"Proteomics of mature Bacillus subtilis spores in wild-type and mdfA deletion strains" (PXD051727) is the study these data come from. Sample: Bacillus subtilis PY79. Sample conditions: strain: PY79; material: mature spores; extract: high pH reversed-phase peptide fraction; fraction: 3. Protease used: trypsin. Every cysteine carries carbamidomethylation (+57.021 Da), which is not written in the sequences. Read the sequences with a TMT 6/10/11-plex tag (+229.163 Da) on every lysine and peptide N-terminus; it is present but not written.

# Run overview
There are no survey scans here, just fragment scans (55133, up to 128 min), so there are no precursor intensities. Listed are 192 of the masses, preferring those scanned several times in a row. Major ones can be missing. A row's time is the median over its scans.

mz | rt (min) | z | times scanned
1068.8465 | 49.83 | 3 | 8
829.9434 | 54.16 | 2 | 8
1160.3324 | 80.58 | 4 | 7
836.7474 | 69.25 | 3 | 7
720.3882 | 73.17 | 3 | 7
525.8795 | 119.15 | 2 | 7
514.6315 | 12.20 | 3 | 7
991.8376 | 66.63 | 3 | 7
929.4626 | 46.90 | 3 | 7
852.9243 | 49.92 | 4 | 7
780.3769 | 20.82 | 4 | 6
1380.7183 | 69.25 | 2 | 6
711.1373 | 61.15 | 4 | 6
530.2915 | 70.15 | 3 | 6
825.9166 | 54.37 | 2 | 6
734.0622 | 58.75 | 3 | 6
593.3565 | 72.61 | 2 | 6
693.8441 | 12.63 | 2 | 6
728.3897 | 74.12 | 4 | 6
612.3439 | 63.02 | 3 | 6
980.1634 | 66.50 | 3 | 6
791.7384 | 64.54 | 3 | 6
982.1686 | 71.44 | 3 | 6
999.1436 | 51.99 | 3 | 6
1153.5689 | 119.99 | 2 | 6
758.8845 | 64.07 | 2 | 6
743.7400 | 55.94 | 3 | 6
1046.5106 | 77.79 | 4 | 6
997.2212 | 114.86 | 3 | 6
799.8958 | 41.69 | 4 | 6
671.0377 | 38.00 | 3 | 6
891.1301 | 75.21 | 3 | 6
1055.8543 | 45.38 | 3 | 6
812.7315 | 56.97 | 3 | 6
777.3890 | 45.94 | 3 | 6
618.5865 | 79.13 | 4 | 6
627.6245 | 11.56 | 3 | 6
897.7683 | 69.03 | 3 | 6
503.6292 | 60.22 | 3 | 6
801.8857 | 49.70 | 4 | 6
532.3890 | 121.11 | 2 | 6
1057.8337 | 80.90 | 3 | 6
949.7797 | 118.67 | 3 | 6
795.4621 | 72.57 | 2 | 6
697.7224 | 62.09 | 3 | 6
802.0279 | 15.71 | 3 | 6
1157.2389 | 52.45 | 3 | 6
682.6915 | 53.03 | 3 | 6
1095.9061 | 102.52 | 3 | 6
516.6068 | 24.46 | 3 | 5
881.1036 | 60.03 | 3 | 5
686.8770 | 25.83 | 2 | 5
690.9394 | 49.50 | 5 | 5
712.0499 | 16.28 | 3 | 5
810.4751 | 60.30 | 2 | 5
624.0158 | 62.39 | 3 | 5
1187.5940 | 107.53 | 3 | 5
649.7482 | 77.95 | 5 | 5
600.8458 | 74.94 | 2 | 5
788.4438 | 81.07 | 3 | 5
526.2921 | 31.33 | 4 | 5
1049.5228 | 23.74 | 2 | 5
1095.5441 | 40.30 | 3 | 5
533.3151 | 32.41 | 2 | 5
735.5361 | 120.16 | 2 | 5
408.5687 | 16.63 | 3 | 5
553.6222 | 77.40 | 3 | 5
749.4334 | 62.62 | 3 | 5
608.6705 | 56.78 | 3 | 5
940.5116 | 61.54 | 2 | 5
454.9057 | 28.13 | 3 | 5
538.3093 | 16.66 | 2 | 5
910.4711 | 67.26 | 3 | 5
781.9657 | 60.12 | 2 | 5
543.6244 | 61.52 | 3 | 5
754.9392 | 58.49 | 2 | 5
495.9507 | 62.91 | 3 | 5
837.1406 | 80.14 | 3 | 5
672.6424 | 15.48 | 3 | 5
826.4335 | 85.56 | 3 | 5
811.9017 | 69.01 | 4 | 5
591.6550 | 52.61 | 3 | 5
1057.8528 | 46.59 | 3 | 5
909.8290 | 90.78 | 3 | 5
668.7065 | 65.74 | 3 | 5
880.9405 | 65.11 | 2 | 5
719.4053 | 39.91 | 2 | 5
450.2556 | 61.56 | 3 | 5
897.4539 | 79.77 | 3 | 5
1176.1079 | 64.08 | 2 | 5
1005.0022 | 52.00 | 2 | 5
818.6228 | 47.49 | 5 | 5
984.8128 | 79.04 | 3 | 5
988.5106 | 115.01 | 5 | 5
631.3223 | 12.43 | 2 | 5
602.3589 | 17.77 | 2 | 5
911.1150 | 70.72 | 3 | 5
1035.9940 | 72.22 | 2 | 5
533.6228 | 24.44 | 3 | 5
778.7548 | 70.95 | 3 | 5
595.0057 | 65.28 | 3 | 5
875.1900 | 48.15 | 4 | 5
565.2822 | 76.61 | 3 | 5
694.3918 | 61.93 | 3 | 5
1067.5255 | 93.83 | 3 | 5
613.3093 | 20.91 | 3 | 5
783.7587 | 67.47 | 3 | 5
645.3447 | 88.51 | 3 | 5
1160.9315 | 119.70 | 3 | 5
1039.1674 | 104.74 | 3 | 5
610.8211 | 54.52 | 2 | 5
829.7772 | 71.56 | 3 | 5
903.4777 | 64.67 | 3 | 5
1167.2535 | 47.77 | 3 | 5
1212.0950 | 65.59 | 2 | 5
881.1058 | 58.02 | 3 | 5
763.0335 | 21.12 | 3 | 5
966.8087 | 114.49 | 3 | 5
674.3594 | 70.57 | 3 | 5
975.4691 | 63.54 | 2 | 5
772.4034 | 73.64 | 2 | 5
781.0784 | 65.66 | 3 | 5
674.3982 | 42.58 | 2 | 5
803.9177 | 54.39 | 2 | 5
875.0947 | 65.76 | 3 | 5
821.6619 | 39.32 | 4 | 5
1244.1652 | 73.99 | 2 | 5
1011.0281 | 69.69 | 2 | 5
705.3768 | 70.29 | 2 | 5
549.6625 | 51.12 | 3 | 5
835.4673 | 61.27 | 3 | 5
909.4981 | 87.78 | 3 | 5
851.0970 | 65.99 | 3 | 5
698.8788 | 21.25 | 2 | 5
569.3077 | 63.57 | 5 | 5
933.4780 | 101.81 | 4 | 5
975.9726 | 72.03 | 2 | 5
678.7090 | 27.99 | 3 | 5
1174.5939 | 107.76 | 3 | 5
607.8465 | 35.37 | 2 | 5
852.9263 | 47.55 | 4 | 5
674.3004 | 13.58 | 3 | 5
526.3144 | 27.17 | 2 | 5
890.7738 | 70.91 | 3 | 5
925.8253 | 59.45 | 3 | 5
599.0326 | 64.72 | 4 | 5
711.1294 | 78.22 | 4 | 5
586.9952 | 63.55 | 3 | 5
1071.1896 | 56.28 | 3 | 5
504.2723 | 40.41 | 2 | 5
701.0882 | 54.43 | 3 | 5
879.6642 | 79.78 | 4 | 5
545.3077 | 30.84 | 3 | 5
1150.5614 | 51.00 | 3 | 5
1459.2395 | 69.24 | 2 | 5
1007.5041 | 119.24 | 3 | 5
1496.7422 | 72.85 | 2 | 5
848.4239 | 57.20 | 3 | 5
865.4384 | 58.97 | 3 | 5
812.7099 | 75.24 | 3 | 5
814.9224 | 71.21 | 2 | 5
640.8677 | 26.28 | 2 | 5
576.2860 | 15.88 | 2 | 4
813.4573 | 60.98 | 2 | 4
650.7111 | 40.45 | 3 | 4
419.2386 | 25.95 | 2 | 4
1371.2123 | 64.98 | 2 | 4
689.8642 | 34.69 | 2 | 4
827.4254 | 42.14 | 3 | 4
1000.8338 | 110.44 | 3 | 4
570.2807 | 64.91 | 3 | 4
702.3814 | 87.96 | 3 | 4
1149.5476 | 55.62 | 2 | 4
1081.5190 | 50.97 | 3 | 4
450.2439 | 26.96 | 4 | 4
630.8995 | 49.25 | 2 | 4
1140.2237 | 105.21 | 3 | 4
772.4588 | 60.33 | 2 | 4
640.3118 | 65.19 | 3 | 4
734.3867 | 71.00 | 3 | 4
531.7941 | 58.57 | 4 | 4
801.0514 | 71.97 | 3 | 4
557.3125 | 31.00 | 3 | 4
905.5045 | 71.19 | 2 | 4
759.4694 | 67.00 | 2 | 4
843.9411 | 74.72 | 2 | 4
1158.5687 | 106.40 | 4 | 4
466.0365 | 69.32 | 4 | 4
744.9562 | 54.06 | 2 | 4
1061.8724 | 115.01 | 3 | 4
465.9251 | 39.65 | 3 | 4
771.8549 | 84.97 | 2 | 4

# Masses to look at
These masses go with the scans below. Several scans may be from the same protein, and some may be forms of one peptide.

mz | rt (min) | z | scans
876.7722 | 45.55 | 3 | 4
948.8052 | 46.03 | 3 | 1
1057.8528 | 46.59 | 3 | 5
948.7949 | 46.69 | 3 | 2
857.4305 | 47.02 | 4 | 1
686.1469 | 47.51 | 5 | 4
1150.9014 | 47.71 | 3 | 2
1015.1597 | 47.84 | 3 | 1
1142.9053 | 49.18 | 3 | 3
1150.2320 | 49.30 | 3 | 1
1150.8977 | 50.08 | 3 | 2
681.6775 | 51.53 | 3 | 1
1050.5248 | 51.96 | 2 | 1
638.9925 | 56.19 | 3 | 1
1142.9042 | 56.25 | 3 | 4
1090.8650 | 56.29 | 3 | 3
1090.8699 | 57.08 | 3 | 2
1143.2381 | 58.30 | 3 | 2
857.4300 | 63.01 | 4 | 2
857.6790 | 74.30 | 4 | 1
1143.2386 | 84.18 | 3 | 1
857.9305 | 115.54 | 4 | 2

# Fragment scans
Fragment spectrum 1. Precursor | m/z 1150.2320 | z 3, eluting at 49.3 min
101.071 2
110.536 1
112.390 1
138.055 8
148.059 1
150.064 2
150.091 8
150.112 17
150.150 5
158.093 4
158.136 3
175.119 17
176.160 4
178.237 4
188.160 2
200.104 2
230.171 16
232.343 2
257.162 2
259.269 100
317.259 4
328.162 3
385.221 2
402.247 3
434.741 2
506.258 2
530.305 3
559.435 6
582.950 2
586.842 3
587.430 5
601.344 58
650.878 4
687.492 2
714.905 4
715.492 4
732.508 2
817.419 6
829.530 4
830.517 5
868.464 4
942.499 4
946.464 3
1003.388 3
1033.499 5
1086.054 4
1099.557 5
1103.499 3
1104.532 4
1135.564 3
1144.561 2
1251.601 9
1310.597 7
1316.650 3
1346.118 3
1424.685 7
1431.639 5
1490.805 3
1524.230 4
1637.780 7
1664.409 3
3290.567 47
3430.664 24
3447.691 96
ID: KQNQQSAGQQGQFGTEFASETDAQQVR + a sodium ion in place of a proton (+21.982 Da) (site open), 90%
Source protein: Small, acid-soluble spore protein gamma-type (sspE, P07784)
Identified fragments: 101.07 = Q immonium | 158.09 = y1-NH3 | 175.12 = y1 | 230.17 = tag ion | 257.16 = y2-NH3 | 328.16 = internal-AQQ | 385.22 = y3-NH3 | 402.25 = y3 | 530.31 = y4 | 559.44 = a1 | 586.84 = b6²⁺ | 587.43 = b1 | 601.34 = y5 | 650.88 = b8²⁺ | 687.49 = a2 | 714.91 = b9²⁺ | 715.49 = b2 | 817.42 = y7 | 829.53 = b3 | 946.46 = y8 | 1033.50 = y9 | 1099.56 = b16²⁺ | 1103.50 = y20²⁺ | 1104.53 = y10 | 1144.56 = precursor-NH3³⁺ | 1251.60 = y11 | 1310.60 = y24²⁺ | 1316.65 = b20²⁺ | 1424.69 = b22²⁺ | 1431.64 = y26²⁺ | 1524.23 = b24²⁺ | 1637.78 = b26²⁺

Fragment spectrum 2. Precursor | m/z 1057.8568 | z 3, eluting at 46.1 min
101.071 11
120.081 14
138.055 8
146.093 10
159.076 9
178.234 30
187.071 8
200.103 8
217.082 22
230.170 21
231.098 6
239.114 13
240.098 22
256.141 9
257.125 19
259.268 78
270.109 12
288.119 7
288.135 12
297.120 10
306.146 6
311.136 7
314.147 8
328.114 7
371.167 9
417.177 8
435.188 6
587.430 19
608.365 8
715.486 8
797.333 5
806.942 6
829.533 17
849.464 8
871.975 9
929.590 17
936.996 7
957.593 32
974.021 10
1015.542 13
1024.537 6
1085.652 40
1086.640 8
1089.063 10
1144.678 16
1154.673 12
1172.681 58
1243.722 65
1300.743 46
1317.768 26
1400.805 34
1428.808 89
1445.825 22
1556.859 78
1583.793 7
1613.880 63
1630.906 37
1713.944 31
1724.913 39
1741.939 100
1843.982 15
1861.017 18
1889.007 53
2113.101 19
Relative to scan 1, the neutral mass is about 277.13 Da lighter. The peaks in common include that scan's b1, b2 and b3.
ID: KQNQQSAGQQGQFGTEFASETDAQQ, 99%
Source protein: Small, acid-soluble spore protein gamma-type (sspE, P07784)
Identified fragments: 101.07 = Q immonium | 120.08 = F immonium | 159.08 = internal-SA | 187.07 = internal-DA | 200.10 = internal-AQ | 217.08 = internal-SE | 230.17 = tag ion | 231.10 = internal-TE | 257.13 = y2-H2O | 270.11 = internal-GTE-H2O | 288.12 = internal-GTE | 288.14 = internal-FGT-H2O | 306.15 = internal-FGT | 314.15 = internal-GQQ | 371.17 = internal-QNQ | 435.19 = internal-FGTE | 587.43 = b1 | 715.49 = b2 | 829.53 = b3 | 929.59 = a4 | 957.59 = b4 | 1085.65 = b5 | 1154.67 = b6-H2O | 1172.68 = b6 | 1243.72 = b7 | 1300.74 = b8 | 1400.81 = a9 | 1428.81 = b9 | 1556.86 = b10 | 1613.88 = b11 | 1713.94 = a12 | 1724.91 = b12-NH3 | 1741.94 = b12 | 1861.02 = a13 | 1889.01 = b13

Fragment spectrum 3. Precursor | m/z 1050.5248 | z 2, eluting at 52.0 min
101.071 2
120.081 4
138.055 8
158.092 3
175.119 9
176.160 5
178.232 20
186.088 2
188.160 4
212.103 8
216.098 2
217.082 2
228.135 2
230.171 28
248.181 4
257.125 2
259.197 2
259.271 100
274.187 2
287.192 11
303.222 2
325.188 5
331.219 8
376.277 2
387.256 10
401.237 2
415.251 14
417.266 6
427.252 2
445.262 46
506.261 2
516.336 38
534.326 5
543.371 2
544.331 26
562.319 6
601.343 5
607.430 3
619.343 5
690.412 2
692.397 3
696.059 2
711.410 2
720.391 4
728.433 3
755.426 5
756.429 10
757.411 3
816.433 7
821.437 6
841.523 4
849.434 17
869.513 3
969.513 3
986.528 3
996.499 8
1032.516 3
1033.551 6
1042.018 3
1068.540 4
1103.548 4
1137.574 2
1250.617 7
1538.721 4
ID: GQFGTEFASETDAQQVR, 90%
Source protein: Small, acid-soluble spore protein gamma-type (sspE, P07784) (or a close relative)
Identified fragments: 101.07 = Q immonium | 120.08 = F immonium | 158.09 = y1-NH3 | 175.12 = y1 | 230.17 = tag ion | 259.20 = a1 | 274.19 = y2 | 287.19 = b1 | 387.26 = a2 | 415.25 = b2 | 534.33 = a3 | 562.32 = b3 | 601.34 = y5 | 619.34 = b4 | 692.40 = a5 | 720.39 = b5 | 821.44 = a6 | 849.43 = b6 | 996.50 = b7 | 1538.72 = y14

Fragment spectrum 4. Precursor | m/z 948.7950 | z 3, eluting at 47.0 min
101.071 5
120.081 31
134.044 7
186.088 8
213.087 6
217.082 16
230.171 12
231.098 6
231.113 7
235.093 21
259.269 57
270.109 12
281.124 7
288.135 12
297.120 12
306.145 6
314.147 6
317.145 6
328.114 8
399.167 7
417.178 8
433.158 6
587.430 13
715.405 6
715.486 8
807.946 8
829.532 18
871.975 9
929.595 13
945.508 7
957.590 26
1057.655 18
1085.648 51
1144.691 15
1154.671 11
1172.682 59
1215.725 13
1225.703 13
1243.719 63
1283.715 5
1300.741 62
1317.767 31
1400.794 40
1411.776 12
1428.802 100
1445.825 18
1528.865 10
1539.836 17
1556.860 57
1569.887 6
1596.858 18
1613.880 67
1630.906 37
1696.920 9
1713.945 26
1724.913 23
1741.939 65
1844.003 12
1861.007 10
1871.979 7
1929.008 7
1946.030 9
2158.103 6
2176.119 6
Relative to scan 2, the neutral mass is about 327.19 Da lighter. Shared peaks include that scan's b5, b6, b7, b8, b9, b10, b11 and b12.
ID: KQNQQSAGQQGQFGTEFASETD, 99%
Source protein: Small, acid-soluble spore protein gamma-type (sspE, P07784)
Identified fragments: 101.07 = Q immonium | 120.08 = F immonium | 134.04 = y1 | 186.09 = internal-GQ | 213.09 = internal-TE-H2O | 217.08 = y2-H2O | 230.17 = tag ion | 231.10 = internal-TE | 235.09 = y2 | 288.14 = internal-FGT-H2O | 306.15 = internal-FGT | 314.15 = internal-GQQ | 433.16 = y4-H2O | 587.43 = b1 | 715.49 = b2 | 829.53 = b3 | 929.60 = a4 | 957.59 = b4 | 1057.66 = a5 | 1085.65 = b5 | 1144.69 = a6 | 1154.67 = b6-H2O | 1172.68 = b6 | 1215.73 = a7 | 1225.70 = b7-H2O | 1243.72 = b7 | 1283.72 = b8-NH3 | 1300.74 = b8 | 1411.78 = b9-NH3 | 1428.80 = b9 | 1528.87 = a10 | 1539.84 = b10-NH3 | 1556.86 = b10 | 1596.86 = b11-NH3 | 1613.88 = b11 | 1713.95 = a12 | 1724.91 = b12-NH3 | 1741.94 = b12 | 1871.98 = b13-NH3 | 1929.01 = b14-NH3 | 1946.03 = b14 | 2158.10 = b16-H2O | 2176.12 = b16

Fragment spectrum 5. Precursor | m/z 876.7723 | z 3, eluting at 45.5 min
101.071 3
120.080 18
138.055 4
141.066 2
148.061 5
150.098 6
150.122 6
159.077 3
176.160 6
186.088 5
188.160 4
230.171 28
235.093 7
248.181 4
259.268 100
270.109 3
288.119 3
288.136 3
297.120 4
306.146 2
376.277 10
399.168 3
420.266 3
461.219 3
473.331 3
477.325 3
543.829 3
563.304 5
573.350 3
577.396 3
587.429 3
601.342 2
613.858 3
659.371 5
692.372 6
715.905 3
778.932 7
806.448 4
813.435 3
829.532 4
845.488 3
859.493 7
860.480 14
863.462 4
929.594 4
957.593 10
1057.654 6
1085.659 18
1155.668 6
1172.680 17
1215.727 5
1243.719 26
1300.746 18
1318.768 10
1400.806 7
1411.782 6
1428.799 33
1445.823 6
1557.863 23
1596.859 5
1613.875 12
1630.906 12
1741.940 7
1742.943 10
Against scan 4, this peptide measures about 216.07 Da lighter. Shared peaks include that scan's b4, b5, b6, b7, b8, b9, b11 and b12.
ID: KQNQQSAGQQGQFGTEFASE, 99%
Source protein: Small, acid-soluble spore protein gamma-type (sspE, P07784)
Identified fragments: 101.07 = Q immonium | 120.08 = F immonium | 148.06 = y1 | 230.17 = tag ion | 235.09 = y2 | 288.12 = y3-H2O | 288.14 = internal-FGT-H2O | 306.15 = internal-FGT | 461.22 = internal-QGQF | 587.43 = b1 | 778.93 = b10²⁺ | 829.53 = b3 | 929.59 = a4 | 957.59 = b4 | 1057.65 = a5 | 1085.66 = b5 | 1172.68 = b6 | 1215.73 = a7 | 1243.72 = b7 | 1300.75 = b8 | 1400.81 = a9 | 1411.78 = b9-NH3 | 1428.80 = b9 | 1596.86 = b11-NH3 | 1613.88 = b11 | 1741.94 = b12 | 1742.94 = b12 iso1

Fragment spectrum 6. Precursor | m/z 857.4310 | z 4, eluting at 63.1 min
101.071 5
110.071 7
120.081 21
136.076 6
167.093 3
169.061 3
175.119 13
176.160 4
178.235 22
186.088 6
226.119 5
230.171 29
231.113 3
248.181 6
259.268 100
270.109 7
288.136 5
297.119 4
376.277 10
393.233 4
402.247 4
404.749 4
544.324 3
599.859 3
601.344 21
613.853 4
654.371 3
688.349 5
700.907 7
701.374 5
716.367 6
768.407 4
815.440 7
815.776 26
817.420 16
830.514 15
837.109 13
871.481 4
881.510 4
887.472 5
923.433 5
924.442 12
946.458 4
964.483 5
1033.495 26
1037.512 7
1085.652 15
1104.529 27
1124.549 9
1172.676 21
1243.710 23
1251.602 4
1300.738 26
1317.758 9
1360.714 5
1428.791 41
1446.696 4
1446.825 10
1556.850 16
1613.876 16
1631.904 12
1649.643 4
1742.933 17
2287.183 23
Against scan 1, this peptide measures about 21.98 Da lighter. Shared peaks include scan 1's y1, y3, y5, y7, y8, y9, y10 and y11.
ID: KQNQQSAGQQGQFGTEFASETDAQQVR, 99%
Source protein: Small, acid-soluble spore protein gamma-type (sspE, P07784)
Identified fragments: 101.07 = Q immonium | 120.08 = F immonium | 175.12 = y1 | 186.09 = internal-GQ | 230.17 = tag ion | 402.25 = y3 | 601.34 = y5 | 613.85 = b7-NH3²⁺ | 716.37 = y6 | 817.42 = y7 | 871.48 = b12²⁺ | 946.46 = y8 | 1033.50 = y9 | 1085.65 = b5 | 1104.53 = y10 | 1172.68 = b6 | 1243.71 = b7 | 1251.60 = y11 | 1300.74 = b8 | 1428.79 = b9 | 1556.85 = b10 | 1613.88 = b11

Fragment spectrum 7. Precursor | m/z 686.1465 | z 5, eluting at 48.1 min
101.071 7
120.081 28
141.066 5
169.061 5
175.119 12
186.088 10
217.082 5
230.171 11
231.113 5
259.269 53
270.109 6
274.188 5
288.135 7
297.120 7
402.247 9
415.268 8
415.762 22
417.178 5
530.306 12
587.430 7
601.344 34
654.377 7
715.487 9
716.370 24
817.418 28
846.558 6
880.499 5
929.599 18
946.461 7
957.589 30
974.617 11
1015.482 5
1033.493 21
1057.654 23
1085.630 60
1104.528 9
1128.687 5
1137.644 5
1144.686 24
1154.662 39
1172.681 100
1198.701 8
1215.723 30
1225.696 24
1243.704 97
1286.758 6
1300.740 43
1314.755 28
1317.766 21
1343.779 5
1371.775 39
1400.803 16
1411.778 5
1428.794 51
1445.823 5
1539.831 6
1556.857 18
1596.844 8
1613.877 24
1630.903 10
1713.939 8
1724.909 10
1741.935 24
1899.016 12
The same neutral mass as scan 6, in a different charge state, but 15 min earlier. Recurring here: scan 6's y1, y3, y5, y6, y7, y8, y9 and y10.
ID: KQNQQSAGQQGQFGTEFASETDAQQVR, 99%
Source protein: Small, acid-soluble spore protein gamma-type (sspE, P07784)
Identified fragments: 101.07 = Q immonium | 120.08 = F immonium | 175.12 = y1 | 186.09 = internal-GQ | 217.08 = internal-SE | 230.17 = tag ion | 274.19 = y2 | 402.25 = y3 | 415.27 = b3²⁺ | 530.31 = y4 | 587.43 = b1 | 601.34 = y5 | 715.49 = b2 | 716.37 = y6 | 817.42 = y7 | 929.60 = a4 | 946.46 = y8 | 957.59 = b4 | 1015.48 = y9-H2O | 1033.49 = y9 | 1104.53 = y10 | 1144.69 = a6 | 1154.66 = b6-H2O | 1172.68 = b6 | 1300.74 = b8 | 1400.80 = a9 | 1411.78 = b9-NH3 | 1428.79 = b9 | 1539.83 = b10-NH3 | 1556.86 = b10 | 1596.84 = b11-NH3 | 1613.88 = b11 | 1713.94 = a12 | 1724.91 = b12-NH3 | 1741.94 = b12

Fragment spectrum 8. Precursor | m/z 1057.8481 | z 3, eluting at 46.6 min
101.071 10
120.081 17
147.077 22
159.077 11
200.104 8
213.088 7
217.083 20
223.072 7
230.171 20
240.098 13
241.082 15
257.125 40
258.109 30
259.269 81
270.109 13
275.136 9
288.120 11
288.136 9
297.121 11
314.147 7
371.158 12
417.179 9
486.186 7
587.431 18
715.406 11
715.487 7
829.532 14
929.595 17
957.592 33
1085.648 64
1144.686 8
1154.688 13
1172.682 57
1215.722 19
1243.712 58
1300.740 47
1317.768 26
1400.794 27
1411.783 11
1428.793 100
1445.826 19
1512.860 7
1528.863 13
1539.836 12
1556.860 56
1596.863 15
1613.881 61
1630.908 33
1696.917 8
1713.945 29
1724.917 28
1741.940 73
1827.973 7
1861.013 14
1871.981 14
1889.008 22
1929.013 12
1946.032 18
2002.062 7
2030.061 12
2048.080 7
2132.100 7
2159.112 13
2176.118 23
The same precursor as scan 2. Shared peaks include that scan's b6, b7, b8, b9, b10, b11, b12 and b13.
ID: KQNQQSAGQQGQFGTEFASETDAQQ, 99%
Source protein: Small, acid-soluble spore protein gamma-type (sspE, P07784)
Identified fragments: 101.07 = Q immonium | 120.08 = F immonium | 147.08 = y1 | 159.08 = internal-SA | 200.10 = internal-AQ | 217.08 = internal-SE | 230.17 = tag ion | 257.13 = y2-H2O | 258.11 = y2-NH3 | 270.11 = internal-GTE-H2O | 275.14 = y2 | 288.12 = internal-GTE | 314.15 = internal-GQQ | 587.43 = b1 | 715.49 = b2 | 829.53 = b3 | 929.60 = a4 | 957.59 = b4 | 1085.65 = b5 | 1144.69 = a6 | 1172.68 = b6 | 1215.72 = a7 | 1243.71 = b7 | 1300.74 = b8 | 1411.78 = b9-NH3 | 1428.79 = b9 | 1528.86 = a10 | 1539.84 = b10-NH3 | 1556.86 = b10 | 1596.86 = b11-NH3 | 1613.88 = b11 | 1713.95 = a12 | 1724.92 = b12-NH3 | 1741.94 = b12 | 1861.01 = a13 | 1871.98 = b13-NH3 | 1889.01 = b13 | 1929.01 = b14-NH3 | 1946.03 = b14 | 2030.06 = b15-NH3 | 2159.11 = b16-NH3 | 2176.12 = b16

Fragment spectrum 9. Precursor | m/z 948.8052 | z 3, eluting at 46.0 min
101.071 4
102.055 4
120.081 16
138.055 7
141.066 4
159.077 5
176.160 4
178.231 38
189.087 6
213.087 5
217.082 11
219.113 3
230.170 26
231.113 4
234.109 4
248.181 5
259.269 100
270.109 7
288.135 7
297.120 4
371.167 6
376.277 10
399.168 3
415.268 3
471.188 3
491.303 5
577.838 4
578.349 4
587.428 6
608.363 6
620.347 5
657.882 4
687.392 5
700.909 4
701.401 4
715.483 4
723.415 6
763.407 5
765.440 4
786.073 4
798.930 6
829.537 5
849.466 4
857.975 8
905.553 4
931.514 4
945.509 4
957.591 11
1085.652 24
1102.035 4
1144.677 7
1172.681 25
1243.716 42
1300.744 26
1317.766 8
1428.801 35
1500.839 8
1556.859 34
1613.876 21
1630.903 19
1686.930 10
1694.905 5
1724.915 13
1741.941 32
The same precursor as scan 4. The peaks in common include that scan's b5, b6, b7, b8, b9, b10, b11 and b12.
ID: KQNQQSAGQQGQFGTEFASETD, 90%
Source protein: Small, acid-soluble spore protein gamma-type (sspE, P07784)
Identified fragments: 101.07 = Q immonium | 102.06 = E immonium | 120.08 = F immonium | 141.07 = internal-SA-H2O | 159.08 = internal-SA | 217.08 = y2-H2O | 219.11 = internal-FA | 230.17 = tag ion | 371.17 = internal-QNQ | 415.27 = b3²⁺ | 577.84 = b6-H2O²⁺ | 587.43 = b1 | 715.48 = b2 | 798.93 = b11-NH3²⁺ | 829.54 = b3 | 957.59 = b4 | 1085.65 = b5 | 1172.68 = b6 | 1243.72 = b7 | 1300.74 = b8 | 1428.80 = b9 | 1556.86 = b10 | 1613.88 = b11 | 1724.92 = b12-NH3 | 1741.94 = b12

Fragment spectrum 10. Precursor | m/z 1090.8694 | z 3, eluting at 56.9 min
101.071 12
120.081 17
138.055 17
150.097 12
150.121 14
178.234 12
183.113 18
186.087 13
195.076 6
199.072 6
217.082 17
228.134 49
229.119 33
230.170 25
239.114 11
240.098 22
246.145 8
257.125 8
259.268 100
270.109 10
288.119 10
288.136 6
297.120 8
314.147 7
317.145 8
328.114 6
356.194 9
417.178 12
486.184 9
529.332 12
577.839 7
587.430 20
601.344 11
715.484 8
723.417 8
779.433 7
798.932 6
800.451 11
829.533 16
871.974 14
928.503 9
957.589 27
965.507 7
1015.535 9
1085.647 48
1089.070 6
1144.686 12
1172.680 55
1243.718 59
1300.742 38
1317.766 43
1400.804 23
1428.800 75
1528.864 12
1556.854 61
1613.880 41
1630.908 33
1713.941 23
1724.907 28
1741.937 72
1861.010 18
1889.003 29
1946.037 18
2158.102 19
Relative to scan 2, the neutral mass is about 99.04 Da heavier. Recurring here: that scan's b6, b7, b8, b9, b10, b11, b12 and b13.
ID: KQNQQSAGQQGQFGTEFASETDAQQV, 99%
Source protein: Small, acid-soluble spore protein gamma-type (sspE, P07784)
Identified fragments: 101.07 = Q immonium | 120.08 = F immonium | 186.09 = internal-GQ | 199.07 = internal-SE-H2O | 217.08 = internal-SE | 228.13 = y2-H2O | 229.12 = y2-NH3 | 230.17 = tag ion | 246.15 = y2 | 257.13 = internal-QQ | 270.11 = internal-GTE-H2O | 288.12 = internal-GTE | 314.15 = internal-GQQ | 356.19 = y3-H2O | 577.84 = b6-H2O²⁺ | 587.43 = b1 | 715.48 = b2 | 798.93 = b11-NH3²⁺ | 829.53 = b3 | 957.59 = b4 | 1015.54 = b15-NH3²⁺ | 1085.65 = b5 | 1144.69 = a6 | 1172.68 = b6 | 1243.72 = b7 | 1300.74 = b8 | 1400.80 = a9 | 1428.80 = b9 | 1528.86 = a10 | 1556.85 = b10 | 1613.88 = b11 | 1713.94 = a12 | 1724.91 = b12-NH3 | 1741.94 = b12 | 1861.01 = a13 | 1889.00 = b13 | 1946.04 = b14 | 2158.10 = b16-H2O

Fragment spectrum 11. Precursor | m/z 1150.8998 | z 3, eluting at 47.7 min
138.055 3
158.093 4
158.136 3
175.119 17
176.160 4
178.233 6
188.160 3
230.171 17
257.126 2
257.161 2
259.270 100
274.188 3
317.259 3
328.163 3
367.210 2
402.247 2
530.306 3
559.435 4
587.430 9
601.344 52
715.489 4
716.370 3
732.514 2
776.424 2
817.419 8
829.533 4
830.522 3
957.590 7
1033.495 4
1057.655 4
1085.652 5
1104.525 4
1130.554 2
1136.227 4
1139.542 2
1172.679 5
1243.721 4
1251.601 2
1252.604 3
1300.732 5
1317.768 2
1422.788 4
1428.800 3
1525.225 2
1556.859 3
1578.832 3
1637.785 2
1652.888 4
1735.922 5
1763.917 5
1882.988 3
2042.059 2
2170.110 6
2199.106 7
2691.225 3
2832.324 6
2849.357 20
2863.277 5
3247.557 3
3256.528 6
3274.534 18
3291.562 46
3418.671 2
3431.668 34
Relative to scan 7, the neutral mass is about 23.98 Da heavier. The peaks in common include scan 7's y2, y3, y4, y5, y6, y7, y9 and y10.
ID: KQNQQSAGQQGQFGTEFASETDAQQVR with an aluminium ion in place of three protons (+23.958 Da); the site is not settled, 90%
Source protein: Small, acid-soluble spore protein gamma-type (sspE, P07784)
Identified fragments: 158.09 = y1-NH3 | 175.12 = y1 | 230.17 = tag ion | 257.13 = internal-AGQ | 257.16 = y2-NH3 | 274.19 = y2 | 328.16 = internal-AQQ | 402.25 = y3 | 530.31 = y4 | 559.44 = a1 | 587.43 = b1 | 601.34 = y5 | 715.49 = b2 | 716.37 = y6 | 817.42 = y7 | 829.53 = b3 | 957.59 = b4 | 1033.50 = y9 | 1057.66 = a5 | 1085.65 = b5 | 1104.53 = y10 | 1172.68 = b6 | 1243.72 = b7 | 1251.60 = y11 | 1252.60 = y11 iso1 | 1300.73 = b8 | 1428.80 = b9 | 1525.23 = b24²⁺ | 1556.86 = b10 | 2832.32 = b22-H2O

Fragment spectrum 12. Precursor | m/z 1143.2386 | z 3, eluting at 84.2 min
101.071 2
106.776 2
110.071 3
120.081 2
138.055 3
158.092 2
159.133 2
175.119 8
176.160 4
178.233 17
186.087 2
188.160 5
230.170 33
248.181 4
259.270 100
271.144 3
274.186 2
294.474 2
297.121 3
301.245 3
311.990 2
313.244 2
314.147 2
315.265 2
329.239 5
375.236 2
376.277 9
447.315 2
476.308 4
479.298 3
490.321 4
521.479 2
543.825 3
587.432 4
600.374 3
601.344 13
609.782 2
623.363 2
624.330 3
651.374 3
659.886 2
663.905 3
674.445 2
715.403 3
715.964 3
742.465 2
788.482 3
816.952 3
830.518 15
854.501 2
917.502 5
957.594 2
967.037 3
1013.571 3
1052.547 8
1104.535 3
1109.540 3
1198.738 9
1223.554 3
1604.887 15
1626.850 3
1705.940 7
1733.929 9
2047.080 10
ID: KQN[Deamidated]QQSAGQQGQFGTEFASETDAQQVR, 35%; or KQNQQ[Deamidated]SAGQQGQFGTEFASETDAQQVR, 35%; or KQNQQSAGQQGQFGTEFASETDAQQVR with an M+1 precursor, 15%; or KQ[Deamidated]NQQSAGQQGQFGTEFASETDAQQVR, 5%; or something else, 10%
Source protein: Small, acid-soluble spore protein gamma-type (sspE, P07784)
Identified fragments (top candidate): 101.07 = Q immonium | 120.08 = F immonium | 158.09 = y1-NH3 | 175.12 = y1 | 230.17 = tag ion | 274.19 = y2 | 543.83 = b5²⁺ | 587.43 = b1 | 601.34 = y5 | 651.37 = b8²⁺ | 715.40 = b9²⁺ | 830.52 = b3 | 1104.54 = y10

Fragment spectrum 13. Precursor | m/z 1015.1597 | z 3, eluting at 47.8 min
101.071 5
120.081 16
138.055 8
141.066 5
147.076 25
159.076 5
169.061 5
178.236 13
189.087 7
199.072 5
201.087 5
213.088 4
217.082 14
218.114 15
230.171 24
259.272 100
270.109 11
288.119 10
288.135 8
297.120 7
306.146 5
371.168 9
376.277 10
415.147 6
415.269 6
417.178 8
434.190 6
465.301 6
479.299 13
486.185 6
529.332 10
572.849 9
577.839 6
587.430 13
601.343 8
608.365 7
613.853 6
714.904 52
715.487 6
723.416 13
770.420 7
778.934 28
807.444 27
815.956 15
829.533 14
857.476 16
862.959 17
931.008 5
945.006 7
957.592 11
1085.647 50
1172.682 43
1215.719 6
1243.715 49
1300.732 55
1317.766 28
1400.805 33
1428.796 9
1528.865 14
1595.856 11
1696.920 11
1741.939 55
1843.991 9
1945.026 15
Compared with scan 8, this peptide measures about 128.07 Da lighter. The peaks in common include scan 8's b4, b5, b6, b7, b8, b9, b12 and y1.
ID: KQNQQSAGQQGQFGTEFASETDAQ, 99%
Source protein: Small, acid-soluble spore protein gamma-type (sspE, P07784)
Identified fragments: 101.07 = Q immonium | 120.08 = F immonium | 141.07 = internal-SA-H2O | 147.08 = y1 | 159.08 = internal-SA | 189.09 = internal-SE-CO | 199.07 = internal-SE-H2O | 201.09 = y2-NH3 | 217.08 = internal-SE | 218.11 = y2 | 230.17 = tag ion | 270.11 = internal-GTE-H2O | 288.12 = internal-GTE | 288.14 = internal-FGT-H2O | 306.15 = internal-FGT | 371.17 = internal-QNQ | 415.27 = b3²⁺ | 434.19 = y4 | 479.30 = b4²⁺ | 577.84 = b6-H2O²⁺ | 587.43 = b1 | 613.85 = b7-NH3²⁺ | 714.90 = b9²⁺ | 715.49 = b2 | 770.42 = b10-NH3²⁺ | 778.93 = b10²⁺ | 807.44 = b11²⁺ | 829.53 = b3 | 862.96 = b12-NH3²⁺ | 945.01 = b13²⁺ | 957.59 = b4 | 1085.65 = b5 | 1172.68 = b6 | 1215.72 = a7 | 1243.72 = b7 | 1300.73 = b8 | 1400.81 = a9 | 1428.80 = b9 | 1595.86 = b11-H2O | 1741.94 = b12

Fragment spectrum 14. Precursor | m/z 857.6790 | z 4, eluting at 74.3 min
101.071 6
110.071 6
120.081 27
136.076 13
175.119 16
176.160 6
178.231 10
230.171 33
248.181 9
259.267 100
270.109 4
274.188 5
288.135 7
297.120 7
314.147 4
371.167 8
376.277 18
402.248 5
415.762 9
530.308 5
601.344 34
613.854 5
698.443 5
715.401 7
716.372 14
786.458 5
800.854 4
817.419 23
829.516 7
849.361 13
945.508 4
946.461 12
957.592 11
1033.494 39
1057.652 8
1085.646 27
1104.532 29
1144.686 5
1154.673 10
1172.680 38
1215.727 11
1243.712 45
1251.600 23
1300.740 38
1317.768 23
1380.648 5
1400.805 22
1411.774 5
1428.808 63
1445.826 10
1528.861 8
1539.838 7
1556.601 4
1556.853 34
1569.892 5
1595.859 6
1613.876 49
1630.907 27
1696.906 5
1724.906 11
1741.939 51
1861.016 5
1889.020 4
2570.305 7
ID: KQNQQSAGQQGQFGTEFASETDAQQVR with an M+1 precursor, 75%; or KQNQQSAGQQGQ[Deamidated]FGTEFASETDAQQVR, 10%; or something else, 15%
Source protein: Small, acid-soluble spore protein gamma-type (sspE, P07784)
Identified fragments (top candidate): 101.07 = Q immonium | 120.08 = F immonium | 175.12 = y1 | 230.17 = tag ion | 274.19 = y2 | 314.15 = internal-GQQ | 371.17 = internal-QNQ | 402.25 = y3 | 530.31 = y4 | 601.34 = y5 | 613.85 = b7-NH3²⁺ | 716.37 = y6 | 817.42 = y7 | 946.46 = y8 | 957.59 = b4 | 1033.49 = y9 | 1057.65 = a5 | 1085.65 = b5 | 1104.53 = y10 | 1144.69 = a6 | 1154.67 = b6-H2O | 1172.68 = b6 | 1215.73 = a7 | 1243.71 = b7 | 1251.60 = y11 | 1300.74 = b8 | 1380.65 = y12 | 1400.81 = a9 | 1411.77 = b9-NH3 | 1428.81 = b9 | 1528.86 = a10 | 1539.84 = b10-NH3 | 1556.85 = b10 | 1595.86 = b11-H2O | 1613.88 = b11 | 1724.91 = b12-NH3 | 1741.94 = b12 | 1861.02 = a13 | 1889.02 = b13

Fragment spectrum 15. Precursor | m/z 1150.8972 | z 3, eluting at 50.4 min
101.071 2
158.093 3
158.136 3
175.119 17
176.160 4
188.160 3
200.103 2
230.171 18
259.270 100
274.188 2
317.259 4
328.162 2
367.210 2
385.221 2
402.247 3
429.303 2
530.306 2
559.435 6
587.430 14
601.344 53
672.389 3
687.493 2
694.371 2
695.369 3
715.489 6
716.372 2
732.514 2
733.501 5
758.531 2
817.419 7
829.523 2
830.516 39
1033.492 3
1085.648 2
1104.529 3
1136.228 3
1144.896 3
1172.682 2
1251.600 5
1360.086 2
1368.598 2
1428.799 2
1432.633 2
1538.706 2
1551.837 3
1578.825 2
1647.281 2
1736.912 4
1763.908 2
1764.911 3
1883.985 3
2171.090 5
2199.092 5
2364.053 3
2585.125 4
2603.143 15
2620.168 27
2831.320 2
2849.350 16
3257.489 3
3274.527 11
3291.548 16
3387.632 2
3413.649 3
The same precursor as scan 11, but 3 min later. Recurring here: that scan's y3, y4, y5, y6, y7, y9, y10 and y11.
ID: KQNQQSAGQQGQFGTEFASETDAQQVR + an aluminium ion in place of three protons (+23.958 Da) (site open), 90%
Source protein: Small, acid-soluble spore protein gamma-type (sspE, P07784)
Identified fragments: 101.07 = Q immonium | 158.09 = y1-NH3 | 175.12 = y1 | 230.17 = tag ion | 274.19 = y2 | 328.16 = internal-AQQ | 385.22 = y3-NH3 | 402.25 = y3 | 530.31 = y4 | 559.44 = a1 | 587.43 = b1 | 601.34 = y5 | 687.49 = a2 | 715.49 = b2 | 716.37 = y6 | 817.42 = y7 | 1033.49 = y9 | 1085.65 = b5 | 1104.53 = y10 | 1144.90 = precursor-H2O³⁺ | 1172.68 = b6 | 1251.60 = y11 | 1360.09 = y25-NH3²⁺ | 1368.60 = y25²⁺ | 1428.80 = b9 | 1432.63 = y26²⁺

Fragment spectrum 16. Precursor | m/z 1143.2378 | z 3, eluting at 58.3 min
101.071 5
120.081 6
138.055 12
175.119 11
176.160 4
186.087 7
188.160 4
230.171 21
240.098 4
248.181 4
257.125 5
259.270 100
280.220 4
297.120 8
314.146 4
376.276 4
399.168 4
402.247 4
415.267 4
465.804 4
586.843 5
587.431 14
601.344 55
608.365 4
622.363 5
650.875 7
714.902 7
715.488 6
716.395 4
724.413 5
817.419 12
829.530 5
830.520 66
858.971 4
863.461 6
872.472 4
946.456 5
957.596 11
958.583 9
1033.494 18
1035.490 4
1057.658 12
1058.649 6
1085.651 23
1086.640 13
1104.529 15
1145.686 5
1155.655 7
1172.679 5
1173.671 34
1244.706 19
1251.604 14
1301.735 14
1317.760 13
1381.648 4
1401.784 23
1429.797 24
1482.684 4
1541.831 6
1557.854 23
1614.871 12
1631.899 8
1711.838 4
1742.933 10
Relative to scan 7, this peptide measures about 1.00 Da heavier. Shared peaks include that scan's b6, y1, y3, y5, y7, y8, y9 and y10. Moved by the same mass: that scan's b10 to 1557.85, b11 to 1614.87, b12 to 1742.93.
ID: KQNQQSAGQQ[Deamidated]GQFGTEFASETDAQQVR, 60%; or KQNQQSAGQ[Deamidated]QGQFGTEFASETDAQQVR, 25%
Source protein: Small, acid-soluble spore protein gamma-type (sspE, P07784)
Identified fragments (top candidate): 101.07 = Q immonium | 120.08 = F immonium | 175.12 = y1 | 230.17 = tag ion | 257.13 = internal-AGQ | 402.25 = y3 | 415.27 = b3²⁺ | 586.84 = b6²⁺ | 587.43 = b1 | 601.34 = y5 | 622.36 = b7²⁺ | 650.88 = b8²⁺ | 714.90 = b9²⁺ | 715.49 = b2 | 817.42 = y7 | 829.53 = b3 | 863.46 = b12-NH3²⁺ | 946.46 = y8 | 957.60 = b4 | 1033.49 = y9 | 1057.66 = a5 | 1085.65 = b5 | 1104.53 = y10 | 1155.66 = b6-NH3 | 1172.68 = b6 | 1251.60 = y11 | 1557.85 = b10 | 1614.87 = b11 | 1742.93 = b12

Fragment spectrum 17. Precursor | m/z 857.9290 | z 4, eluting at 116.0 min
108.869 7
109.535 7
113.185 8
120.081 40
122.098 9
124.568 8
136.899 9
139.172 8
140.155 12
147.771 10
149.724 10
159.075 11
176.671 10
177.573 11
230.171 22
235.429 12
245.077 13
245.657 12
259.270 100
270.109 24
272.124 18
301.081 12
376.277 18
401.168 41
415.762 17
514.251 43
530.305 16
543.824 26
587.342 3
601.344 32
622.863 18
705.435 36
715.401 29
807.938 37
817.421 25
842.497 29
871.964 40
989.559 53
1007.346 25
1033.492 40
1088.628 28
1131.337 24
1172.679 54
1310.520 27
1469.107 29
ID: KQ[Deamidated]NQQSAGQQGQFGTEFASETDAQQVR with an M+1 precursor, 90%
Source protein: Small, acid-soluble spore protein gamma-type (sspE, P07784)
Identified fragments: 120.08 = F immonium | 230.17 = tag ion | 415.76 = b3²⁺ | 530.31 = y4 | 543.82 = b5²⁺ | 587.34 = b6²⁺ | 601.34 = y5 | 622.86 = b7²⁺ | 715.40 = b9²⁺ | 807.94 = b11²⁺ | 817.42 = y7 | 871.96 = b12²⁺ | 1033.49 = y9

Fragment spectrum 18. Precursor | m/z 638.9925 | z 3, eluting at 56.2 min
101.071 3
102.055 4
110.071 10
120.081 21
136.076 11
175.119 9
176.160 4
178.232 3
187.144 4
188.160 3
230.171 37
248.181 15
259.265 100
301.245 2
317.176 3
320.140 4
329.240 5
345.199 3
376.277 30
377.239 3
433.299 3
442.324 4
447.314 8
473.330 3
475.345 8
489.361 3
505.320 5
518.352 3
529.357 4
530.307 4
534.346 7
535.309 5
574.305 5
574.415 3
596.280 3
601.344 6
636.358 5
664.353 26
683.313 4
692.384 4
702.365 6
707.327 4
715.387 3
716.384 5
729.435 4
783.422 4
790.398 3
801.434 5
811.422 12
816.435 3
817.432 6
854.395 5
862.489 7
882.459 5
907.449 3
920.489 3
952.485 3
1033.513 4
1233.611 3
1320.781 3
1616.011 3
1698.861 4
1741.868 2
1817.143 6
Compared with scan 3, the neutral mass is about 185.08 Da lighter. The peaks in common include that scan's y1 and y5. Shifted by that mass: scan 3's b3 to 377.24 (b1 here), b5 to 535.31 (b3 here), b6 to 664.35 (b4 here), b7 to 811.42 (b5 here).
ID: FGTEFASETDAQQVR, 90%
Source protein: Small, acid-soluble spore protein gamma-type (sspE, P07784) (or a close relative)
Identified fragments: 101.07 = Q immonium | 102.06 = E immonium | 120.08 = F immonium | 175.12 = y1 | 230.17 = tag ion | 377.24 = b1 | 530.31 = y4 | 535.31 = b3 | 601.34 = y5 | 636.36 = a4 | 664.35 = b4 | 783.42 = a5 | 811.42 = b5 | 882.46 = b6

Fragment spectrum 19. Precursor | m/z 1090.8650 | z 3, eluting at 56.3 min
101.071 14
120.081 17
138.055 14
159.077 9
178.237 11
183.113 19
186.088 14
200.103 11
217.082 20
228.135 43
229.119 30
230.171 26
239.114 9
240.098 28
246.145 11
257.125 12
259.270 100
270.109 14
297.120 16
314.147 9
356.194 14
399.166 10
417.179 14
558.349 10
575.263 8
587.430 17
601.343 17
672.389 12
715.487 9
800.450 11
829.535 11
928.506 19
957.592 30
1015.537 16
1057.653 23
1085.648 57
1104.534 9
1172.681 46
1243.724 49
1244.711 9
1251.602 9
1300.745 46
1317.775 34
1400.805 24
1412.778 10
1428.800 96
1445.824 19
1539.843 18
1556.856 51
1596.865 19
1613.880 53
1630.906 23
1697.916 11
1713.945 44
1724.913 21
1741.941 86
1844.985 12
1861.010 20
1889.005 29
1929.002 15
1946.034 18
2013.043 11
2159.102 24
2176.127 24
The same precursor as scan 10. Recurring here: scan 10's b8, b9, b10, b11, b12, b13, b14 and y2.
ID: KQNQQSAGQQGQFGTEFASETDAQQV, 99%
Source protein: Small, acid-soluble spore protein gamma-type (sspE, P07784)
Identified fragments: 101.07 = Q immonium | 120.08 = F immonium | 159.08 = internal-SA | 186.09 = internal-GQ | 200.10 = internal-AQ | 217.08 = internal-SE | 228.14 = y2-H2O | 229.12 = y2-NH3 | 230.17 = tag ion | 246.15 = y2 | 257.13 = internal-QQ | 314.15 = internal-GQQ | 356.19 = y3-H2O | 587.43 = b1 | 715.49 = b2 | 829.54 = b3 | 957.59 = b4 | 1015.54 = b15-NH3²⁺ | 1057.65 = a5 | 1085.65 = b5 | 1172.68 = b6 | 1243.72 = b7 | 1300.75 = b8 | 1400.81 = a9 | 1428.80 = b9 | 1539.84 = b10-NH3 | 1556.86 = b10 | 1596.87 = b11-NH3 | 1613.88 = b11 | 1713.95 = a12 | 1724.91 = b12-NH3 | 1741.94 = b12 | 1861.01 = a13 | 1889.01 = b13 | 1929.00 = b14-NH3 | 1946.03 = b14 | 2159.10 = b16-NH3 | 2176.13 = b16

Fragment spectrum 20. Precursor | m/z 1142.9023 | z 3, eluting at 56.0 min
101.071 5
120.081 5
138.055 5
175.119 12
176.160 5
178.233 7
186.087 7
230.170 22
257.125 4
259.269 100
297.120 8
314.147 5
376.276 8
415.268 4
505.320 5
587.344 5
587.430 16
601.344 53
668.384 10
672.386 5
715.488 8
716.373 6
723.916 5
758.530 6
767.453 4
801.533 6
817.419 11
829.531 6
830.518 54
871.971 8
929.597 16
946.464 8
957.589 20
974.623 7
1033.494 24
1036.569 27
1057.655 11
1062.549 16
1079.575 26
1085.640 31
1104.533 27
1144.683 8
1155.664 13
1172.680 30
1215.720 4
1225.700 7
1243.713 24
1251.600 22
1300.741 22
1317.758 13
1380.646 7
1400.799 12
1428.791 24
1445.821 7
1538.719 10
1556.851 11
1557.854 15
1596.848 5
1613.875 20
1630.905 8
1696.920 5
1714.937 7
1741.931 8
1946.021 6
Same neutral mass as scan 6, at another charge, but 7 min earlier. The peaks in common include that scan's y1, y5, y6, y7, y8, y9, y10 and y11.
ID: KQNQQSAGQQGQFGTEFASETDAQQVR, 99%
Source protein: Small, acid-soluble spore protein gamma-type (sspE, P07784)
Identified fragments: 101.07 = Q immonium | 120.08 = F immonium | 175.12 = y1 | 186.09 = internal-GQ | 230.17 = tag ion | 257.13 = internal-QQ | 314.15 = internal-GQQ | 415.27 = b3²⁺ | 587.43 = b1 | 601.34 = y5 | 715.49 = b2 | 716.37 = y6 | 801.53 = a3 | 817.42 = y7 | 829.53 = b3 | 929.60 = a4 | 946.46 = y8 | 957.59 = b4 | 1033.49 = y9 | 1057.66 = a5 | 1079.58 = b16-H2O²⁺ | 1085.64 = b5 | 1104.53 = y10 | 1144.68 = a6 | 1155.66 = b6-NH3 | 1172.68 = b6 | 1215.72 = a7 | 1225.70 = b7-H2O | 1243.71 = b7 | 1251.60 = y11 | 1300.74 = b8 | 1380.65 = y12 | 1400.80 = a9 | 1428.79 = b9 | 1538.72 = y14 | 1556.85 = b10 | 1557.85 = b10 iso1 | 1596.85 = b11-NH3 | 1613.88 = b11 | 1741.93 = b12 | 1946.02 = b14

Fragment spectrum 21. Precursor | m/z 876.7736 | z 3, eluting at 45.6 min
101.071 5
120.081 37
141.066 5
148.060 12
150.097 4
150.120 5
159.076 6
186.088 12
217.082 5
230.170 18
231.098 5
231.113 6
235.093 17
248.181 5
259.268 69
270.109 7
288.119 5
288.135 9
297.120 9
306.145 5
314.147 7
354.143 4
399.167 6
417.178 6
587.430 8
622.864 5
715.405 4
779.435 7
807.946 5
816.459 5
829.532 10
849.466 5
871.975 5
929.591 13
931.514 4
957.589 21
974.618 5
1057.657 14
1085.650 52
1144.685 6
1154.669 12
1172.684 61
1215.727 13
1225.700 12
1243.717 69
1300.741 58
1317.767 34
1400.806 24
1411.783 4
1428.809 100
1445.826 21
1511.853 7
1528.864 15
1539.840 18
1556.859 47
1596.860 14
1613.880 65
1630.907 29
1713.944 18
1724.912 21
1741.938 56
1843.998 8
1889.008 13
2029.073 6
Same precursor as scan 5 and at about the same time. Shared peaks include that scan's b6, b7, b8, b9, b11, b12, y1 and y2.
ID: KQNQQSAGQQGQFGTEFASE, 99%
Source protein: Small, acid-soluble spore protein gamma-type (sspE, P07784)
Identified fragments: 101.07 = Q immonium | 120.08 = F immonium | 141.07 = internal-SA-H2O | 148.06 = y1 | 159.08 = internal-SA | 186.09 = internal-GQ | 217.08 = y2-H2O | 230.17 = tag ion | 231.10 = internal-TE | 235.09 = y2 | 288.12 = y3-H2O | 288.14 = internal-FGT-H2O | 306.15 = internal-FGT | 314.15 = internal-GQQ | 587.43 = b1 | 829.53 = b3 | 929.59 = a4 | 957.59 = b4 | 1057.66 = a5 | 1085.65 = b5 | 1144.69 = a6 | 1154.67 = b6-H2O | 1172.68 = b6 | 1215.73 = a7 | 1225.70 = b7-H2O | 1243.72 = b7 | 1300.74 = b8 | 1400.81 = a9 | 1411.78 = b9-NH3 | 1428.81 = b9 | 1528.86 = a10 | 1539.84 = b10-NH3 | 1556.86 = b10 | 1596.86 = b11-NH3 | 1613.88 = b11 | 1713.94 = a12 | 1724.91 = b12-NH3 | 1741.94 = b12 | 1889.01 = b13 | 2029.07 = b15-H2O

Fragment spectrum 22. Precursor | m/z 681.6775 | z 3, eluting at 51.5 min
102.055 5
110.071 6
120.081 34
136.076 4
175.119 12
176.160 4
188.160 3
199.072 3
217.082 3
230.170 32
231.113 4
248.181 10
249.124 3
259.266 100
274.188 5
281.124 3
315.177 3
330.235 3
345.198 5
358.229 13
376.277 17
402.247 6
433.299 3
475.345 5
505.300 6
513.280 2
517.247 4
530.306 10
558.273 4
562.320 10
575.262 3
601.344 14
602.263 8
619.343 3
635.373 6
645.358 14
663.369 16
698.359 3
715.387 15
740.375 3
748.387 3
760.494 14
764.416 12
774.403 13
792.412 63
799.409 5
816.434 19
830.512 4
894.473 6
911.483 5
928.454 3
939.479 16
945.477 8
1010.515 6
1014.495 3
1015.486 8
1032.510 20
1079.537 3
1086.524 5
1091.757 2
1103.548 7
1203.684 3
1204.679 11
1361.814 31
Compared with scan 3, the neutral mass is about 57.02 Da lighter. Shared peaks include scan 3's y1, y2 and y5. Moved by the same mass: that scan's b2 to 358.23 (b1 here), b3 to 505.30 (b2 here), b4 to 562.32 (b3 here), b5 to 663.37 (b4 here), b6 to 792.41 (b5 here).
ID: QFGTEFASETDAQQVR, 90%
Source protein: Small, acid-soluble spore protein gamma-type (sspE, P07784) (or a close relative)
Identified fragments: 102.06 = E immonium | 120.08 = F immonium | 175.12 = y1 | 199.07 = internal-SE-H2O | 217.08 = internal-SE | 230.17 = tag ion | 274.19 = y2 | 330.24 = a1 | 358.23 = b1 | 402.25 = y3 | 505.30 = b2 | 513.28 = y4-NH3 | 517.25 = y9²⁺ | 530.31 = y4 | 562.32 = b3 | 601.34 = y5 | 635.37 = a4 | 645.36 = b4-H2O | 663.37 = b4 | 698.36 = y6-H2O | 764.42 = a5 | 774.40 = b5-H2O | 792.41 = b5 | 799.41 = y7-H2O | 911.48 = a6 | 928.45 = y8-H2O | 939.48 = b6 | 1010.52 = b7 | 1015.49 = y9-H2O | 1079.54 = b8-H2O | 1086.52 = y10-H2O

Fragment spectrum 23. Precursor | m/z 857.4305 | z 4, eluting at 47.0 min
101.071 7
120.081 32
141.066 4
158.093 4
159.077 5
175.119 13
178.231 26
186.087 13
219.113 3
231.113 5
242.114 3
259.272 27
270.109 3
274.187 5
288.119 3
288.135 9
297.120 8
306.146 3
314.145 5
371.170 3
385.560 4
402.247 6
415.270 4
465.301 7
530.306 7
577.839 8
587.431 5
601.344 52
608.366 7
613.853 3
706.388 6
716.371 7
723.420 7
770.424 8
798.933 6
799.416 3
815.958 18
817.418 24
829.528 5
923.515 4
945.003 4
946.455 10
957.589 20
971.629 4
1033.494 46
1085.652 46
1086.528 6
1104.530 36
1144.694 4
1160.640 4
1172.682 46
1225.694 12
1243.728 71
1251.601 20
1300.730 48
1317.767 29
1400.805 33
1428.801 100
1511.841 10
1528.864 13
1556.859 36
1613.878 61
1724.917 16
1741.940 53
The same precursor as scan 6, but 16 min earlier. Recurring here: scan 6's y3, y5, y6, y7, y8, y9, y10 and y11.
ID: KQNQQSAGQQGQFGTEFASETDAQQVR, 99%
Source protein: Small, acid-soluble spore protein gamma-type (sspE, P07784)
Identified fragments: 101.07 = Q immonium | 120.08 = F immonium | 141.07 = internal-SA-H2O | 158.09 = y1-NH3 | 159.08 = internal-SA | 175.12 = y1 | 186.09 = internal-GQ | 219.11 = internal-FA | 270.11 = internal-GTE-H2O | 274.19 = y2 | 288.12 = internal-GTE | 288.14 = internal-FGT-H2O | 306.15 = internal-FGT | 314.15 = internal-GQQ | 371.17 = internal-QNQ | 402.25 = y3 | 415.27 = b3²⁺ | 530.31 = y4 | 577.84 = b6-H2O²⁺ | 587.43 = b1 | 601.34 = y5 | 613.85 = b7-NH3²⁺ | 706.39 = b9-NH3²⁺ | 716.37 = y6 | 770.42 = b10-NH3²⁺ | 798.93 = b11-NH3²⁺ | 817.42 = y7 | 829.53 = b3 | 945.00 = b13²⁺ | 946.46 = y8 | 957.59 = b4 | 1033.49 = y9 | 1085.65 = b5 | 1086.53 = y10-H2O | 1104.53 = y10 | 1144.69 = a6 | 1172.68 = b6 | 1243.73 = b7 | 1251.60 = y11 | 1300.73 = b8 | 1400.81 = a9 | 1428.80 = b9 | 1528.86 = a10 | 1556.86 = b10 | 1613.88 = b11 | 1724.92 = b12-NH3 | 1741.94 = b12

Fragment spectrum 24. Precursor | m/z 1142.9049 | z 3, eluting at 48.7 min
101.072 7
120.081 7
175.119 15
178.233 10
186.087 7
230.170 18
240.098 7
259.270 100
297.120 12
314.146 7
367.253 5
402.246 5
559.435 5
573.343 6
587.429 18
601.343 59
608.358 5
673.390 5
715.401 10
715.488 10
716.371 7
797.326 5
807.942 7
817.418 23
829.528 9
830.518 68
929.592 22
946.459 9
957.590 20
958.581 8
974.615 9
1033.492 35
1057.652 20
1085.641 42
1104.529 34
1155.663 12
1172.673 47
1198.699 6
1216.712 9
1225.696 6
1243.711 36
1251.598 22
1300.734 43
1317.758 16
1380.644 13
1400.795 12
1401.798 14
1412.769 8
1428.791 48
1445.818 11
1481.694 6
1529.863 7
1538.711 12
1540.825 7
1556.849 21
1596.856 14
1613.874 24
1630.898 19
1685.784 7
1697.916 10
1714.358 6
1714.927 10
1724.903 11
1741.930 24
Same neutral mass as scan 23, in a different charge state, but 2 min later. The peaks in common include that scan's y3, y5, y6, y7, y8, y9, y10 and y11.
ID: KQNQQSAGQQGQFGTEFASETDAQQVR, 99%
Source protein: Small, acid-soluble spore protein gamma-type (sspE, P07784)
Identified fragments: 101.07 = Q immonium | 120.08 = F immonium | 175.12 = y1 | 186.09 = internal-GQ | 230.17 = tag ion | 314.15 = internal-GQQ | 402.25 = y3 | 559.44 = a1 | 587.43 = b1 | 601.34 = y5 | 715.49 = b2 | 716.37 = y6 | 817.42 = y7 | 829.53 = b3 | 929.59 = a4 | 946.46 = y8 | 957.59 = b4 | 1033.49 = y9 | 1057.65 = a5 | 1085.64 = b5 | 1104.53 = y10 | 1155.66 = b6-NH3 | 1172.67 = b6 | 1225.70 = b7-H2O | 1243.71 = b7 | 1251.60 = y11 | 1300.73 = b8 | 1380.64 = y12 | 1400.80 = a9 | 1401.80 = a9 iso1 | 1428.79 = b9 | 1481.69 = y13 | 1538.71 = y14 | 1556.85 = b10 | 1596.86 = b11-NH3 | 1613.87 = b11 | 1685.78 = y15 | 1724.90 = b12-NH3 | 1741.93 = b12

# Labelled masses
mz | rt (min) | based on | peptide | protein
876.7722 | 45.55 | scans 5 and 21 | KQNQQSAGQQGQFGTEFASE | sspE
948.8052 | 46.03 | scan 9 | KQNQQSAGQQGQFGTEFASETD | sspE
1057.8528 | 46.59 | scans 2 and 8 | KQNQQSAGQQGQFGTEFASETDAQQ | sspE
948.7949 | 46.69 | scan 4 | KQNQQSAGQQGQFGTEFASETD | sspE
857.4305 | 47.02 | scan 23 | KQNQQSAGQQGQFGTEFASETDAQQVR | sspE
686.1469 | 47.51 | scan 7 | KQNQQSAGQQGQFGTEFASETDAQQVR | sspE
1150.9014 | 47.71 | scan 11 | KQNQQSAGQQGQFGTEFASETDAQQVR plus an aluminium ion in place of three protons (+23.958 Da), site not determined | sspE
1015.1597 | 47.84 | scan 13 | KQNQQSAGQQGQFGTEFASETDAQ | sspE
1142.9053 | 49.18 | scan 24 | KQNQQSAGQQGQFGTEFASETDAQQVR | sspE
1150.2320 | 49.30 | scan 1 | KQNQQSAGQQGQFGTEFASETDAQQVR with a sodium ion in place of a proton (+21.982 Da); the site is not settled | sspE
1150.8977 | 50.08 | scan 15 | KQNQQSAGQQGQFGTEFASETDAQQVR + an aluminium ion in place of three protons (+23.958 Da) (site open) | sspE
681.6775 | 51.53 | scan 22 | QFGTEFASETDAQQVR | sspE (or a close relative)
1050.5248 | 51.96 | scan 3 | GQFGTEFASETDAQQVR | sspE (or a close relative)
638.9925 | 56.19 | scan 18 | FGTEFASETDAQQVR | sspE (or a close relative)
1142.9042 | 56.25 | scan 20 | KQNQQSAGQQGQFGTEFASETDAQQVR | sspE
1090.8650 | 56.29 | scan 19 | KQNQQSAGQQGQFGTEFASETDAQQV | sspE
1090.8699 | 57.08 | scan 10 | KQNQQSAGQQGQFGTEFASETDAQQV | sspE
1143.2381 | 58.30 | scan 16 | KQNQQSAGQQ[Deamidated]GQFGTEFASETDAQQVR (site uncertain) | sspE
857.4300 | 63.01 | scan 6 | KQNQQSAGQQGQFGTEFASETDAQQVR | sspE
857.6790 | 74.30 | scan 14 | KQNQQSAGQQGQFGTEFASETDAQQVR with an M+1 precursor (modification uncertain) | sspE
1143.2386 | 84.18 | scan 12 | KQN[Deamidated]QQSAGQQGQFGTEFASETDAQQVR (modification uncertain) | sspE
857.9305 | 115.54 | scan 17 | KQ[Deamidated]NQQSAGQQGQFGTEFASETDAQQVR with an M+1 precursor | sspE

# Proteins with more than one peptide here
- Scans 1, 2, 3, 4, 5, 6, 7, 8, 9, 10, 11, 12, 13, 14, 15, 16, 17, 18, 19, 20, 21, 22, 23 and 24: 9 peptides of Small, acid-soluble spore protein gamma-type (sspE, P07784). These scans cover residues 44-70 of its 84 residues. 3 of the peptides could also come from a close relative.